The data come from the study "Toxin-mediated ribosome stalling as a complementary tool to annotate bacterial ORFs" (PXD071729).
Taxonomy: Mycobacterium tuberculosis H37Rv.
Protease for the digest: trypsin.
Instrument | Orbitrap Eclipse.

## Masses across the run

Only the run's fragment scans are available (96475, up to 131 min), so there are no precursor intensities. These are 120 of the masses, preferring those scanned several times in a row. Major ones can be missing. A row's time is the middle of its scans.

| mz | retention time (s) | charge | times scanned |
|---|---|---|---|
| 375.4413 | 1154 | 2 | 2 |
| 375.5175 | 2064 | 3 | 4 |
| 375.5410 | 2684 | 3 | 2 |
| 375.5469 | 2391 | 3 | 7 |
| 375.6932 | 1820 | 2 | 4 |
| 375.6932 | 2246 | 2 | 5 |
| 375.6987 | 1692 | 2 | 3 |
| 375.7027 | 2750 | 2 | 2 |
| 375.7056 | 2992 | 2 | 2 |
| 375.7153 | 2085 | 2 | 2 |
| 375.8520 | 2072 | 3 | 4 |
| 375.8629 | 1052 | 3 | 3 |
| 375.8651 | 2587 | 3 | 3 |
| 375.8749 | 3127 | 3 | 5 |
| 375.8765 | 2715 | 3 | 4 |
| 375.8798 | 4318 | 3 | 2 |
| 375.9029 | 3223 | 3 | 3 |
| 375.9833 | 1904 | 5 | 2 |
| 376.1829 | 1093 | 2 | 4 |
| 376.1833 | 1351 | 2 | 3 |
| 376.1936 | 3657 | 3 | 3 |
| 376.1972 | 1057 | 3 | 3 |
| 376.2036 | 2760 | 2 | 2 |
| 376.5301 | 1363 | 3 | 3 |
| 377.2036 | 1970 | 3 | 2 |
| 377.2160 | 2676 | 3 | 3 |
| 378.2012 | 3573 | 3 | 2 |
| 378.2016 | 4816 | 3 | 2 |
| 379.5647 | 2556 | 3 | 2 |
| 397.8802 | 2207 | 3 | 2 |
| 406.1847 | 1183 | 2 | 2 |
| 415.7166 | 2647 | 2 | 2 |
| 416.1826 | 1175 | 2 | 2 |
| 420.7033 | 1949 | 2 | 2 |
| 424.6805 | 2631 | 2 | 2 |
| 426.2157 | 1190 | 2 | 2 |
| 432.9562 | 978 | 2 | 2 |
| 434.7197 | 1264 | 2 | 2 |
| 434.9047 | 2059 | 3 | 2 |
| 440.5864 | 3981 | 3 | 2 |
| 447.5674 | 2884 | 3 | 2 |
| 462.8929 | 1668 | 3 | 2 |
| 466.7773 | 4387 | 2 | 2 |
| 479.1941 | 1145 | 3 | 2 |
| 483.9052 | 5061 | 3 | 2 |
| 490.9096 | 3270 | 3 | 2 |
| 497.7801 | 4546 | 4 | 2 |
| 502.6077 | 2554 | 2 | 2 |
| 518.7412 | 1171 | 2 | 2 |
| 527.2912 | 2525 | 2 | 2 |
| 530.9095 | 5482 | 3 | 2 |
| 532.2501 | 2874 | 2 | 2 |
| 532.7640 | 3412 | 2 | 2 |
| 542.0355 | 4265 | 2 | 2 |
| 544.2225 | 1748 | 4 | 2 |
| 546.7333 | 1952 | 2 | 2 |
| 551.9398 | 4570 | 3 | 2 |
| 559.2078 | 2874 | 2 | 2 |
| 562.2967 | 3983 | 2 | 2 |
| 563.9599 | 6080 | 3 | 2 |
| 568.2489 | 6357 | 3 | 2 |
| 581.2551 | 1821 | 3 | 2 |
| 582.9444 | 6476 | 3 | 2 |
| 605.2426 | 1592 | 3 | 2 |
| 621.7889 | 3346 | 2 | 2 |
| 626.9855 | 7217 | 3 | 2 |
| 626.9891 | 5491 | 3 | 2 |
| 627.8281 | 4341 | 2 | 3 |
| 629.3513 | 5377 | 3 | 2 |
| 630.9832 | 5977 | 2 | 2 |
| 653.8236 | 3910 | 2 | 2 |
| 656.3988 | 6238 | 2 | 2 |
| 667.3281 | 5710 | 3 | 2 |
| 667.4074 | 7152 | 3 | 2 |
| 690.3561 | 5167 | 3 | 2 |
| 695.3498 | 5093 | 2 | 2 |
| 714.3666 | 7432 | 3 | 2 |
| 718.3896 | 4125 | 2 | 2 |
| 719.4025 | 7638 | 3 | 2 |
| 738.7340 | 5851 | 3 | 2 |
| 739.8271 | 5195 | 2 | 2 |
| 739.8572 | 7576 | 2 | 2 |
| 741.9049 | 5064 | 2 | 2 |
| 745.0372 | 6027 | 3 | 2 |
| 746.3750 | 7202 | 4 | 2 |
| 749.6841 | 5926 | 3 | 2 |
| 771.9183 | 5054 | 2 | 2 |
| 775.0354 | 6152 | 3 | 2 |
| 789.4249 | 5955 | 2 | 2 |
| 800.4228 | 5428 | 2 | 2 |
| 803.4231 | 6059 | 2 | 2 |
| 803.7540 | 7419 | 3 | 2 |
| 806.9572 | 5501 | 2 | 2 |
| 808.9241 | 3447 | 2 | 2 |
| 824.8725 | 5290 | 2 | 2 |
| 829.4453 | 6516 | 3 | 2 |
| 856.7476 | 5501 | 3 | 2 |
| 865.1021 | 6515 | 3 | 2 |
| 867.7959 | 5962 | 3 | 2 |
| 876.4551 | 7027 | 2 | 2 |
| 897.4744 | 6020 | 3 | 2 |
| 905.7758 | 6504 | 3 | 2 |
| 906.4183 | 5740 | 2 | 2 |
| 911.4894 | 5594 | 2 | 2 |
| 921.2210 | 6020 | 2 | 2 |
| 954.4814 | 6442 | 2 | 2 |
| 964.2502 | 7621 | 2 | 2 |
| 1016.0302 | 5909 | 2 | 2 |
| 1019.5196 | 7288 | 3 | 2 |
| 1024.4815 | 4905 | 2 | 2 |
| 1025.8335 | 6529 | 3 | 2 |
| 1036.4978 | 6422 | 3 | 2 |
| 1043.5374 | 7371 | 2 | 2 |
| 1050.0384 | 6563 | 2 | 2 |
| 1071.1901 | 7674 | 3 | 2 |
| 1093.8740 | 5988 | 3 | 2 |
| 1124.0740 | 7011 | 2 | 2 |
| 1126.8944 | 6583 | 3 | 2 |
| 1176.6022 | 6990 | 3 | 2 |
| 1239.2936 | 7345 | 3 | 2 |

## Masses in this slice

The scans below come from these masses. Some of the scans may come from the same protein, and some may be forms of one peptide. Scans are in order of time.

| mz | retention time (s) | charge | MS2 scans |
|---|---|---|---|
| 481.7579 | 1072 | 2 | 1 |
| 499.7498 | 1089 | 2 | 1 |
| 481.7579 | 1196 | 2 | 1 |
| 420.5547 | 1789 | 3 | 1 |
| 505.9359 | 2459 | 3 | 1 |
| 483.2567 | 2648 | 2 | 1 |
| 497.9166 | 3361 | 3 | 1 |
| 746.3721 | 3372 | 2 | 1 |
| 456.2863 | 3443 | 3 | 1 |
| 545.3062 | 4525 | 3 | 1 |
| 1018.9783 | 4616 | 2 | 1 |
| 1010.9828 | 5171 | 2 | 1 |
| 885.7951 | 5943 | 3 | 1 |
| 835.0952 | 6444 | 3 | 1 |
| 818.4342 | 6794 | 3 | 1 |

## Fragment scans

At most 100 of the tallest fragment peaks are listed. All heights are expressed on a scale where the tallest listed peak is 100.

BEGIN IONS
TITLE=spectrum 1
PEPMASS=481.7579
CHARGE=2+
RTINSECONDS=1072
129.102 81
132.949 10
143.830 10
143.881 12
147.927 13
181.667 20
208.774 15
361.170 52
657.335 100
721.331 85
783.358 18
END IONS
Top hit: KIPSSQM[Oxidation]R
Confidence: 0.60
Fragment ions: 721.33 is y6, 361.17 is y6^2, 657.34 is y6-CH4SO

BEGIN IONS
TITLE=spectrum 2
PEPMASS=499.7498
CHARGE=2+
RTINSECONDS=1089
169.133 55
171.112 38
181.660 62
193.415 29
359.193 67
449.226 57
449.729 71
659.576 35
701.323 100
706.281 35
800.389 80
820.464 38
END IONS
Top hit: TPVNNNPDK
Confidence: 0.99
Fragment ions: 359.19 is y3, 701.32 is y6, 800.39 is y7, 449.23 is y8^2, 171.11 is a2

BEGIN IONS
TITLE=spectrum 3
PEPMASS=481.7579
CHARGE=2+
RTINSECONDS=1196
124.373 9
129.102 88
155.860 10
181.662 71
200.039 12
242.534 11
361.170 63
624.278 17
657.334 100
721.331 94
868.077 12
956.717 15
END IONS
Top hit: KIPSSQM[Oxidation]R
Confidence: 0.90
Fragment ions: 624.28 is y5, 721.33 is y6, 361.17 is y6^2, 657.33 is y6-CH4SO

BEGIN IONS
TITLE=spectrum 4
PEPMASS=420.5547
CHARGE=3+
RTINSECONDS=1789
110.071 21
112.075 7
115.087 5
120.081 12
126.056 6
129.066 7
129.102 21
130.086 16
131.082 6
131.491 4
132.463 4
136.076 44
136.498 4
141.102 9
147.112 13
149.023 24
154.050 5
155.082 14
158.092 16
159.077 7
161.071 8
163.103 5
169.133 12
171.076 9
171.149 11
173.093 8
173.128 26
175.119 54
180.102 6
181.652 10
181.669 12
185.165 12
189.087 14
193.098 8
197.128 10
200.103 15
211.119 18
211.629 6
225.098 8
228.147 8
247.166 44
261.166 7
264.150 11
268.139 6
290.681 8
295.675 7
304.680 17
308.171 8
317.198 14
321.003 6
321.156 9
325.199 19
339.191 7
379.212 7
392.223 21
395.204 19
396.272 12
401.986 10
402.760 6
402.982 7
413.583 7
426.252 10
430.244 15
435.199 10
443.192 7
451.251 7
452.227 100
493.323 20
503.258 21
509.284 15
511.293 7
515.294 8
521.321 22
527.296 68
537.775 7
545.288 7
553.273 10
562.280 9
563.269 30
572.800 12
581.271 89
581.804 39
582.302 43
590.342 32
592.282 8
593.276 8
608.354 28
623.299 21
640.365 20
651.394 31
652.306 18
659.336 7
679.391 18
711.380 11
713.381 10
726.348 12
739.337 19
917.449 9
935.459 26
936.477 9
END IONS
Top hit: PARPVSAEGGYR
Confidence: 0.99
Fragment ions: 175.12 is y1, 395.20 is y3, 452.23 is y4, 581.27 is y5, 652.31 is y6, 739.34 is y7, 935.46 is y9, 581.80 is y11^2, 325.20 is b3, 163.10 is b3^2, 211.63 is b4^2, 521.32 is b5, 261.17 is b5^2, 608.35 is b6, 304.68 is b6^2, 679.39 is b7, 158.09 is y1-NH3, 321.16 is y2-NH3, 435.20 is y4-NH3, 917.45 is y9-H2O, 537.78 is y10-NH3^2, 572.80 is y11-H2O^2, 308.17 is b3-NH3, 590.34 is b6-H2O, 295.68 is b6-H2O^2, 141.10 is a2, 493.32 is a5, 651.39 is a7, 131.08 is internal SA-CO, 159.08 is internal SA, 169.13 is internal PV-CO, 197.13 is internal PV, 228.15 is internal AR, 136.08 is immonium Y, 582.30 is y11^2 13C

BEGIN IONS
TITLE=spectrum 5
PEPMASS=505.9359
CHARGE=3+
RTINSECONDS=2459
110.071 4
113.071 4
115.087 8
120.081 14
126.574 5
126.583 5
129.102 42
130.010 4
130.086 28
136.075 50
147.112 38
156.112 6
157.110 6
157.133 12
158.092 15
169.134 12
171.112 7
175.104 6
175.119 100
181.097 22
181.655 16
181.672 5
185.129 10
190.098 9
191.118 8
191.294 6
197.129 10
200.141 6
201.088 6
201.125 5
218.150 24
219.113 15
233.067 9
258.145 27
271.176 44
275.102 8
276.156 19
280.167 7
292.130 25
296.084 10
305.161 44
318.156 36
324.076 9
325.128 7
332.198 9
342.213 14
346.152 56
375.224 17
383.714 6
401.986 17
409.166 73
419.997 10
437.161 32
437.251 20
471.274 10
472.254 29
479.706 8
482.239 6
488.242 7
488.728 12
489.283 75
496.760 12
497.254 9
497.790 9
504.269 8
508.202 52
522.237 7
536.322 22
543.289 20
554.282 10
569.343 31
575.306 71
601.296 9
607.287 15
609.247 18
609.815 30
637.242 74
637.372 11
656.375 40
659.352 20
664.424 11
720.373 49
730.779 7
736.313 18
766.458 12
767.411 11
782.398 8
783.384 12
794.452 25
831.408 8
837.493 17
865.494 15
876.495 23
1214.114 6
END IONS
Top hit: TPVNNNPDKVVYR
Confidence: 0.95
Fragment ions: 175.12 is y1, 437.25 is y3, 536.32 is y4, 664.42 is y5, 876.50 is y7, 609.82 is y10^2, 659.35 is y11^2, 472.25 is y12^3, 157.11 is y1-H2O, 158.09 is y1-NH3, 601.30 is y10-NH3^2, 181.10 is b2-H2O, 280.17 is b3-H2O, 482.24 is b9-NH3^2, 171.11 is a2, 136.08 is immonium Y

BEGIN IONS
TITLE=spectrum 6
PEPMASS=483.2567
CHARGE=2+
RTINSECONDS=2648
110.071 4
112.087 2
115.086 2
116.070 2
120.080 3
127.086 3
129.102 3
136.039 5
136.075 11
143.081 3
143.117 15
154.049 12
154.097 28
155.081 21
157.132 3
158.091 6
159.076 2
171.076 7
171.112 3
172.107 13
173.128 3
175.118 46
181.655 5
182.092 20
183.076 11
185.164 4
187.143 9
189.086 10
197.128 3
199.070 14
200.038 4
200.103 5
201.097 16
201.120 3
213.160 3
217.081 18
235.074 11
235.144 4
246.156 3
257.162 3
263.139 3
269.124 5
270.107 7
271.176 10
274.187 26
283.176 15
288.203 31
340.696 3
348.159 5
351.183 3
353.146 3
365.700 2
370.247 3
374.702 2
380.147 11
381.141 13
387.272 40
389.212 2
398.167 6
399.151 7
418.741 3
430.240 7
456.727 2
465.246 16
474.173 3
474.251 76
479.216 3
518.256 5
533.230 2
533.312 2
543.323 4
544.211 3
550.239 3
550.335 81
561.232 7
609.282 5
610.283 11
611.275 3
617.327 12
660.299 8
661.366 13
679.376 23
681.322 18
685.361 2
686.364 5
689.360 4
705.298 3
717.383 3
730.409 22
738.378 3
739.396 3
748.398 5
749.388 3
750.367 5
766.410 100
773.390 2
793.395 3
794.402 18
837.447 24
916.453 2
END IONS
Top hit: QASEYVIR
Confidence: 0.99
Fragment ions: 175.12 is y1, 288.20 is y2, 387.27 is y3, 550.34 is y4, 679.38 is y5, 766.41 is y6, 837.45 is y7, 200.10 is b2, 158.09 is y1-NH3, 271.18 is y2-NH3, 370.25 is y3-NH3, 533.31 is y4-NH3, 661.37 is y5-H2O, 748.40 is y6-H2O, 749.39 is y6-NH3, 374.70 is y6-H2O^2, 182.09 is b2-H2O, 183.08 is b2-NH3, 269.12 is b3-H2O, 270.11 is b3-NH3, 398.17 is b4-H2O, 399.15 is b4-NH3, 561.23 is b5-H2O, 660.30 is b6-H2O, 773.39 is b7-H2O, 172.11 is a2, 474.25 is prec-H2O^2, 159.08 is internal AS, 185.16 is internal VI-CO, 189.09 is internal SE-CO, 199.07 is internal SE-H2O, 213.16 is internal VI, 217.08 is internal SE, 235.14 is internal YV-CO, 263.14 is internal YV, 380.15 is internal SEY, 479.22 is internal SEYV, 112.09 is immonium R-NH3, 136.08 is immonium Y
Probably mixed in: SM[Oxidation]LVEDVR, 2+, precursor 482.74. Ions: 235.07 is b2, 274.19 is y2, 348.16 is b3, 389.21 is y3, 518.26 is y4, 617.33 is y5, 730.41 is y6

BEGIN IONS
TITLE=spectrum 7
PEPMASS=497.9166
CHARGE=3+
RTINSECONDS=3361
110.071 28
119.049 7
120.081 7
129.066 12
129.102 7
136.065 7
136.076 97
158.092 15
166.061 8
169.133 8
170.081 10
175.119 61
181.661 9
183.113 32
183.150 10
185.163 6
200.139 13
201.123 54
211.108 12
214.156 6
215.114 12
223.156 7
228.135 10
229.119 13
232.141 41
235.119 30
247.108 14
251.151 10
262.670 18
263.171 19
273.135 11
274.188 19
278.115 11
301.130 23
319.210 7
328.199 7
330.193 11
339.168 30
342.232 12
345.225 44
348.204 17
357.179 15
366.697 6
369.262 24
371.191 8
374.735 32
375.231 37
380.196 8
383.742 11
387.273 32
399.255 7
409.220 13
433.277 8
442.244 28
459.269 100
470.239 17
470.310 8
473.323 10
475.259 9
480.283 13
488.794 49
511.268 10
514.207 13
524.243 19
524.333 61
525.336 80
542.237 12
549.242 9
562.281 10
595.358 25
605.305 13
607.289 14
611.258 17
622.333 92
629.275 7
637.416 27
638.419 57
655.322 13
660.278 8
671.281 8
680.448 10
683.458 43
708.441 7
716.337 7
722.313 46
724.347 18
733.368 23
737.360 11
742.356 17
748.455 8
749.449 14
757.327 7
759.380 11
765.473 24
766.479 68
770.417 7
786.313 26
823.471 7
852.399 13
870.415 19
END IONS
Top hit: LPHYSGSQYNLGR
Confidence: 0.99
Fragment ions: 175.12 is y1, 232.14 is y2, 345.23 is y3, 459.27 is y4, 622.33 is y5, 348.20 is b3, 511.27 is b4, 655.32 is b6, 742.36 is b7, 870.42 is b8, 158.09 is y1-NH3, 215.11 is y2-NH3, 328.20 is y3-NH3, 442.24 is y4-NH3, 605.31 is y5-NH3, 733.37 is y6-NH3, 330.19 is b3-H2O, 724.35 is b7-H2O, 852.40 is b8-H2O, 183.15 is a2, 542.24 is internal PHYSG, 110.07 is immonium H, 136.08 is immonium Y
Probably mixed in: EVQIHLVR, 2+, precursor 497.30. Ions: 229.12 is b2, 274.19 is y2, 357.18 is b3, 387.27 is y3, 524.33 is y4, 637.42 is y5, 765.47 is y6

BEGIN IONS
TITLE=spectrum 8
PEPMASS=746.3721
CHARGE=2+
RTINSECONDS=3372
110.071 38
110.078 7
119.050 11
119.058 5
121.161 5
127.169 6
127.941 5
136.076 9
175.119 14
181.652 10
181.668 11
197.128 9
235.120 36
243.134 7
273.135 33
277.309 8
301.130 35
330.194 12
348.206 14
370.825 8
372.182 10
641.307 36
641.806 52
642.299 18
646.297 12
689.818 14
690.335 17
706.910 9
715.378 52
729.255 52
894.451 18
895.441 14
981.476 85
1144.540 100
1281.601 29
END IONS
Top hit: LPHYSGSQYNLGR
Confidence: 0.99
Fragment ions: 175.12 is y1, 894.45 is y8, 981.48 is y9, 1144.54 is y10, 1281.60 is y11, 641.31 is y11^2, 689.82 is y12^2, 348.21 is b3, 330.19 is b3-H2O, 235.12 is internal PH, 273.14 is internal HY-CO, 301.13 is internal HY, 110.07 is immonium H, 136.08 is immonium Y, 641.81 is y11^2 13C

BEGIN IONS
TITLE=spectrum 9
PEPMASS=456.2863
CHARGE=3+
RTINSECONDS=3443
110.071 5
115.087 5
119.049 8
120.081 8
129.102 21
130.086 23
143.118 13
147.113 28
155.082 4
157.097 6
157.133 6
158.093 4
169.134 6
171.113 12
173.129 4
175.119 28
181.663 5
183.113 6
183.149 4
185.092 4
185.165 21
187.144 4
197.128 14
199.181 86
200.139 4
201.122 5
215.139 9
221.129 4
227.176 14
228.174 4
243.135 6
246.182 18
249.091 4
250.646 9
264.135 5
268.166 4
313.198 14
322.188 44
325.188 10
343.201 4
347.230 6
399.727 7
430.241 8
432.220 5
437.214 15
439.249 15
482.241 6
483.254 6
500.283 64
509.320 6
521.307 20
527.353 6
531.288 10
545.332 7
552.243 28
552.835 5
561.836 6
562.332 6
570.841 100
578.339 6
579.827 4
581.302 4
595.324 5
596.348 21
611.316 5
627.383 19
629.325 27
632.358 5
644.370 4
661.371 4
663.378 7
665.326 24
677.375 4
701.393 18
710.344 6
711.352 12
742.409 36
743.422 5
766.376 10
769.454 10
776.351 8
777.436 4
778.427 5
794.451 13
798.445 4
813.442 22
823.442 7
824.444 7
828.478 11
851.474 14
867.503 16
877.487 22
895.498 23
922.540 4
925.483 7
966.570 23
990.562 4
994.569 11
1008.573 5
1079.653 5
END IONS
Top hit: LIVGRPVSPTTVK
Confidence: 0.99
Fragment ions: 147.11 is y1, 246.18 is y2, 347.23 is y3, 545.33 is y5, 632.36 is y6, 828.48 is y8, 521.31 is y10^2, 570.84 is y11^2, 627.38 is y12^2, 227.18 is b2, 129.10 is y1-H2O, 130.09 is y1-NH3, 966.57 is y9-H2O, 561.84 is y11-H2O^2, 562.33 is y11-NH3^2, 199.18 is a2, 313.20 is internal VGR
Probably mixed in: VAIEPLDR, 2+, precursor 456.76. Ions: 171.11 is b2, 175.12 is y1, 500.28 is y4, 629.33 is y5, 742.41 is y6, 813.44 is y7

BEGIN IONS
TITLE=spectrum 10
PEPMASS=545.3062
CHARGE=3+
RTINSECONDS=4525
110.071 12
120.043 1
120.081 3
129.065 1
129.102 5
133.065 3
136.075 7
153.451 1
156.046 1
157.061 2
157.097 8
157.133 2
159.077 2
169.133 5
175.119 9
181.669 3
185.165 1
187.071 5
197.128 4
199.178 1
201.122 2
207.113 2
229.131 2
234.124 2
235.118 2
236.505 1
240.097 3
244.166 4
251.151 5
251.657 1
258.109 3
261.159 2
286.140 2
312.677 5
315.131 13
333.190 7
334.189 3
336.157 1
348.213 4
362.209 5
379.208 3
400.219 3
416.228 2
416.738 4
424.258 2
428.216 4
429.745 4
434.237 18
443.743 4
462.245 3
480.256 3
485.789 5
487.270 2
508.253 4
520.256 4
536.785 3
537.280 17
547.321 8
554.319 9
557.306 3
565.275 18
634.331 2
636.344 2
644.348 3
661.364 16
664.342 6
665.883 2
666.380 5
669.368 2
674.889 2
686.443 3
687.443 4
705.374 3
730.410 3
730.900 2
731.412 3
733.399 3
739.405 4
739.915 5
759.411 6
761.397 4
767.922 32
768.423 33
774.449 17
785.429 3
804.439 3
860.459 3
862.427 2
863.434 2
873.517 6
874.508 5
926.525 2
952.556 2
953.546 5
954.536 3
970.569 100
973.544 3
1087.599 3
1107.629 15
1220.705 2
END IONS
Top hit: VGEQLHPVLNLTSAR
Confidence: 0.99
Fragment ions: 175.12 is y1, 333.19 is y3, 434.24 is y4, 547.32 is y5, 661.36 is y6, 774.45 is y7, 873.52 is y8, 970.57 is y9, 485.79 is y9^2, 1107.63 is y10, 554.32 is y10^2, 1220.71 is y11, 674.89 is y12^2, 739.41 is y13^2, 767.92 is y14^2, 157.10 is b2, 286.14 is b3, 664.34 is b6, 761.40 is b7, 860.46 is b8, 973.54 is b9, 1087.60 is b10, 229.13 is y2-NH3, 416.23 is y4-H2O, 952.56 is y9-H2O, 953.55 is y9-NH3, 665.88 is y12-H2O^2, 666.38 is y12-NH3^2, 730.90 is y13-NH3^2, 759.41 is y14-NH3^2, 129.10 is a2, 636.34 is a6, 733.40 is a7, 159.08 is internal SA, 169.13 is internal PV-CO, 187.07 is internal GE, 197.13 is internal PV, 235.12 is internal HP, 240.10 is internal EQ-H2O, 251.15 is internal LH, 258.11 is internal EQ, 315.13 is internal GEQ, 334.19 is internal HPV, 379.21 is internal QLH, 424.26 is internal PVLN, 428.22 is internal GEQL, 508.25 is internal EQLH, 110.07 is immonium H, 768.42 is y14^2 13C

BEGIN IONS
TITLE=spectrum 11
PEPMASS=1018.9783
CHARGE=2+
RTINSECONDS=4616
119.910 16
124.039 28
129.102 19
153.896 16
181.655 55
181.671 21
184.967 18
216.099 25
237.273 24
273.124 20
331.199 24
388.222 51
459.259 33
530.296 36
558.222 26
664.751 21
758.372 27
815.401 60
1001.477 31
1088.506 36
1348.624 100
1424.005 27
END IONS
Top hit: GM[Oxidation]SQIGVPYSWGGGNAAGPSK
Confidence: 0.90
Fragment ions: 331.20 is y3, 388.22 is y4, 459.26 is y5, 530.30 is y6, 758.37 is y9, 815.40 is y10, 1001.48 is y11, 1088.51 is y12, 1348.62 is y14, 129.10 is y1-H2O, 216.10 is internal SQ

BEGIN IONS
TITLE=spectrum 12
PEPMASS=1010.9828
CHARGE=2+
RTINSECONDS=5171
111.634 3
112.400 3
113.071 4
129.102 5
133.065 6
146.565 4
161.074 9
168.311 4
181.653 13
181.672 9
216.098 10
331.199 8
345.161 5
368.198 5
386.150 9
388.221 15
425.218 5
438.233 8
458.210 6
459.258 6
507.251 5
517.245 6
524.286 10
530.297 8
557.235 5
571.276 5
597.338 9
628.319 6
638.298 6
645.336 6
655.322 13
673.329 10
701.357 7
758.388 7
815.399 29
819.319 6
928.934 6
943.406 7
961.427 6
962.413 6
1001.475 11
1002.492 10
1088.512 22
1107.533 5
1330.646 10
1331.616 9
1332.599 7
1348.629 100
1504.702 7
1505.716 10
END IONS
Relative to scan 11, the neutral mass is about 15.99 Da lighter. Recurring here: scan 11's y4, y5, y6, y9, y10, y11, y12 and y14.
Top hit: GMSQIGVPYSWGGGNAAGPSK
Confidence: 0.99
Fragment ions: 331.20 is y3, 388.22 is y4, 459.26 is y5, 530.30 is y6, 701.36 is y8, 758.39 is y9, 815.40 is y10, 1001.48 is y11, 1088.51 is y12, 1348.63 is y14, 1504.70 is y16, 517.25 is b5, 673.33 is b7, 129.10 is y1-H2O, 1331.62 is y14-NH3, 386.15 is b4-H2O, 557.24 is b6-NH3, 655.32 is b7-H2O, 161.07 is a2, 645.34 is a7, 216.10 is internal SQ, 1505.72 is y16 13C

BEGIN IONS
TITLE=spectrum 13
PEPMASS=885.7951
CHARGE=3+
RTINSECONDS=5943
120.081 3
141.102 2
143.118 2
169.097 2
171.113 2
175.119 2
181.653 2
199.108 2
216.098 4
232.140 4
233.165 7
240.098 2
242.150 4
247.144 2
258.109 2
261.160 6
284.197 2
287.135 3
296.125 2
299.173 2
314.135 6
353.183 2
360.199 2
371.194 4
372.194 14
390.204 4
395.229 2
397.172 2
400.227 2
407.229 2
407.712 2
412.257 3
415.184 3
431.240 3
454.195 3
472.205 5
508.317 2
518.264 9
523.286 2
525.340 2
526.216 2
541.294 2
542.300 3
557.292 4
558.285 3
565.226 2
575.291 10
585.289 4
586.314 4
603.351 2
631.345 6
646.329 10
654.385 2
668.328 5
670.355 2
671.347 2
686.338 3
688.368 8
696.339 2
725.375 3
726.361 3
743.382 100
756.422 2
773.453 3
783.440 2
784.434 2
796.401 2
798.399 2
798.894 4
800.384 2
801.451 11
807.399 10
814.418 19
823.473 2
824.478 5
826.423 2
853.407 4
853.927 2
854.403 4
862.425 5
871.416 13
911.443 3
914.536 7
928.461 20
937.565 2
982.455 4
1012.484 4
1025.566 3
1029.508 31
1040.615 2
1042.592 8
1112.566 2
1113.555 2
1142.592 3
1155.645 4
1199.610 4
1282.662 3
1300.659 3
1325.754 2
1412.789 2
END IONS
Top hit: FLEQLGILQPTDTGITNAPAGSAQGR
Confidence: 0.99
Fragment ions: 175.12 is y1, 232.14 is y2, 360.20 is y3, 431.24 is y4, 575.29 is y6, 646.33 is y7, 743.38 is y8, 372.19 is y8^2, 814.42 is y9, 407.71 is y9^2, 928.46 is y10, 1029.51 is y11, 1142.59 is y12, 1199.61 is y13, 1300.66 is y14, 807.40 is y17^2, 261.16 is b2, 390.20 is b3, 518.26 is b4, 631.35 is b5, 688.37 is b6, 801.45 is b7, 914.54 is b8, 1042.59 is b9, 725.38 is y8-H2O, 726.36 is y8-NH3, 796.40 is y9-H2O, 911.44 is y10-NH3, 1012.48 is y11-NH3, 1282.66 is y14-H2O, 798.40 is y17-H2O^2, 798.89 is y17-NH3^2, 862.43 is y18-H2O^2, 670.36 is b6-H2O, 671.35 is b6-NH3, 783.44 is b7-H2O, 1025.57 is b9-NH3, 233.17 is a2, 603.35 is a5, 773.45 is a7, 141.10 is internal AP-CO, 143.12 is internal LG-CO, 169.10 is internal AP, 171.11 is internal LG, 199.11 is internal PT, 216.10 is internal TN, 240.10 is internal EQ-H2O, 242.15 is internal QL, 258.11 is internal EQ, 284.20 is internal LGI, 287.14 is internal TNA, 296.13 is internal PTD-H2O, 299.17 is internal QLG, 314.14 is internal PTD, 353.18 is internal LEQ-H2O, 371.19 is internal LEQ, 412.26 is internal QLGI, 415.18 is internal PTDT, 472.21 is internal PTDTG, 585.29 is internal PTDTGI, 120.08 is immonium F
Probably mixed in: VFISGIDQAQAVLVVGR, 2+, precursor 886.51. Ions: 247.14 is b2, 1040.62 is y10, 1155.65 is y11, 1325.75 is y13, 1412.79 is y14

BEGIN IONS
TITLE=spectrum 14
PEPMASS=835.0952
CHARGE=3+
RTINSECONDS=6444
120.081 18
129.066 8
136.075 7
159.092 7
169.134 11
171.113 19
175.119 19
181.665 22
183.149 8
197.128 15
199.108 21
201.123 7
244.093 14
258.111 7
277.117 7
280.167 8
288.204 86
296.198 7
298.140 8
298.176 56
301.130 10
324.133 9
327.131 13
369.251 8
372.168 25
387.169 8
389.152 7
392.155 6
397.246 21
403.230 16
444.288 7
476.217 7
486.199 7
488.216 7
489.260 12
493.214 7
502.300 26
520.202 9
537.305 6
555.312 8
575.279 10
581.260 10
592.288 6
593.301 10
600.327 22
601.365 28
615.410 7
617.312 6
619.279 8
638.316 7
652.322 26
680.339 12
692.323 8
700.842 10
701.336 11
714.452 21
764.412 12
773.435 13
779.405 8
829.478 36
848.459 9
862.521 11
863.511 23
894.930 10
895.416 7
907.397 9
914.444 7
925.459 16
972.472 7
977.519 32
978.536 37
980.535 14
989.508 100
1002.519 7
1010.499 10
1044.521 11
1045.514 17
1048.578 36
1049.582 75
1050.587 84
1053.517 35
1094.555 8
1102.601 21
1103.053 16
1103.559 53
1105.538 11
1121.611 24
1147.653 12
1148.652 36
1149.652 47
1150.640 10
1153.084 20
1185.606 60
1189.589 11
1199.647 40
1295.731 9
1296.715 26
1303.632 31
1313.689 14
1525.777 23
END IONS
Top hit: unassigned

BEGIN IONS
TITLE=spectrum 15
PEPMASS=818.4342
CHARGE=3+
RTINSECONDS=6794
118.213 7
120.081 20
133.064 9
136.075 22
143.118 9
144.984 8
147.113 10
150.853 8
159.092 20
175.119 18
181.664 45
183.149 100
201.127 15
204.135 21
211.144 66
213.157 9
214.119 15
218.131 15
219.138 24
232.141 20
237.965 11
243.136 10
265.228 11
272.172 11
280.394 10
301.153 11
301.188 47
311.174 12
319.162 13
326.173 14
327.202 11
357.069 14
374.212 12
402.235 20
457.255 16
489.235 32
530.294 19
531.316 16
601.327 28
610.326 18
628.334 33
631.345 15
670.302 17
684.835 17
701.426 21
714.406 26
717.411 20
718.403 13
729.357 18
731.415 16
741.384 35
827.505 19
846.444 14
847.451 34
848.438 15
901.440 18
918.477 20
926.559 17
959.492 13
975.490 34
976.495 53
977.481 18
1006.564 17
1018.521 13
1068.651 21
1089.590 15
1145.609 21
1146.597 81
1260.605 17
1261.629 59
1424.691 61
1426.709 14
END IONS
Top hit: AAALGPGQAVLVDSGAGTWLLWDGK
Confidence: 0.90
Fragment ions: 147.11 is y1, 204.14 is y2, 319.16 is y3, 731.42 is y6, 1146.60 is y10, 214.12 is b3, 327.20 is b4, 301.15 is y3-H2O, 159.09 is immonium W
Probably mixed in: ADIQTVC[Carbamidomethyl]LGQAASAAAVLLAAGTPGK, 3+, precursor 818.77. Ions: 301.19 is y3, 402.24 is y4, 530.29 is y6, 628.33 is b6, 827.51 is y9, 1068.65 is y12

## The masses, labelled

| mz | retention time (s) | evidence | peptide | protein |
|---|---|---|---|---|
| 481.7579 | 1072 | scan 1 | KIPSSQM[Oxidation]R (uncertain) | ripA, if the peptide is right |
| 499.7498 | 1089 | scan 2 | TPVNNNPDK | eccB3 |
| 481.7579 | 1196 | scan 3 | KIPSSQM[Oxidation]R | ripA |
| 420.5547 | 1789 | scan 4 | PARPVSAEGGYR | eccB3 |
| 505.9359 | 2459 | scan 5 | TPVNNNPDKVVYR | eccB3 |
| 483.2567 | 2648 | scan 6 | QASEYVIR | ripA |
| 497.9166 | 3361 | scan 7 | LPHYSGSQYNLGR | ripA |
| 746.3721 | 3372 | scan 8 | LPHYSGSQYNLGR | ripA |
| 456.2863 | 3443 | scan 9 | LIVGRPVSPTTVK | eccB3 |
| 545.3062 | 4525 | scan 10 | VGEQLHPVLNLTSAR | eccB3 |
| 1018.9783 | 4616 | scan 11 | GM[Oxidation]SQIGVPYSWGGGNAAGPSK | ripA |
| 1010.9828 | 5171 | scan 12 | GMSQIGVPYSWGGGNAAGPSK | ripA |
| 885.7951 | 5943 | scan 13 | FLEQLGILQPTDTGITNAPAGSAQGR | ripA |
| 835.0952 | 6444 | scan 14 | not assigned | - |
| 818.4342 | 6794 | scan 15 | AAALGPGQAVLVDSGAGTWLLWDGK | eccB3 |

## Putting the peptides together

- Scans 2, 4, 5, 9, 10 and 15: 6 peptides of ESX-3 secretion system ATPase EccB3 (eccB3, P9WNR3). These scans cover residues 21-33, 119-146, 211-235 and 527-538 of its 538 residues.
- Scans 3, 6, 7, 8, 11, 12 and 13: 5 peptides of Peptidoglycan endopeptidase RipA (ripA, O53168). These scans cover residues 308-333, 341-348, 350-370 and 398-418 of its 472 residues. Scan 1 may belong here too.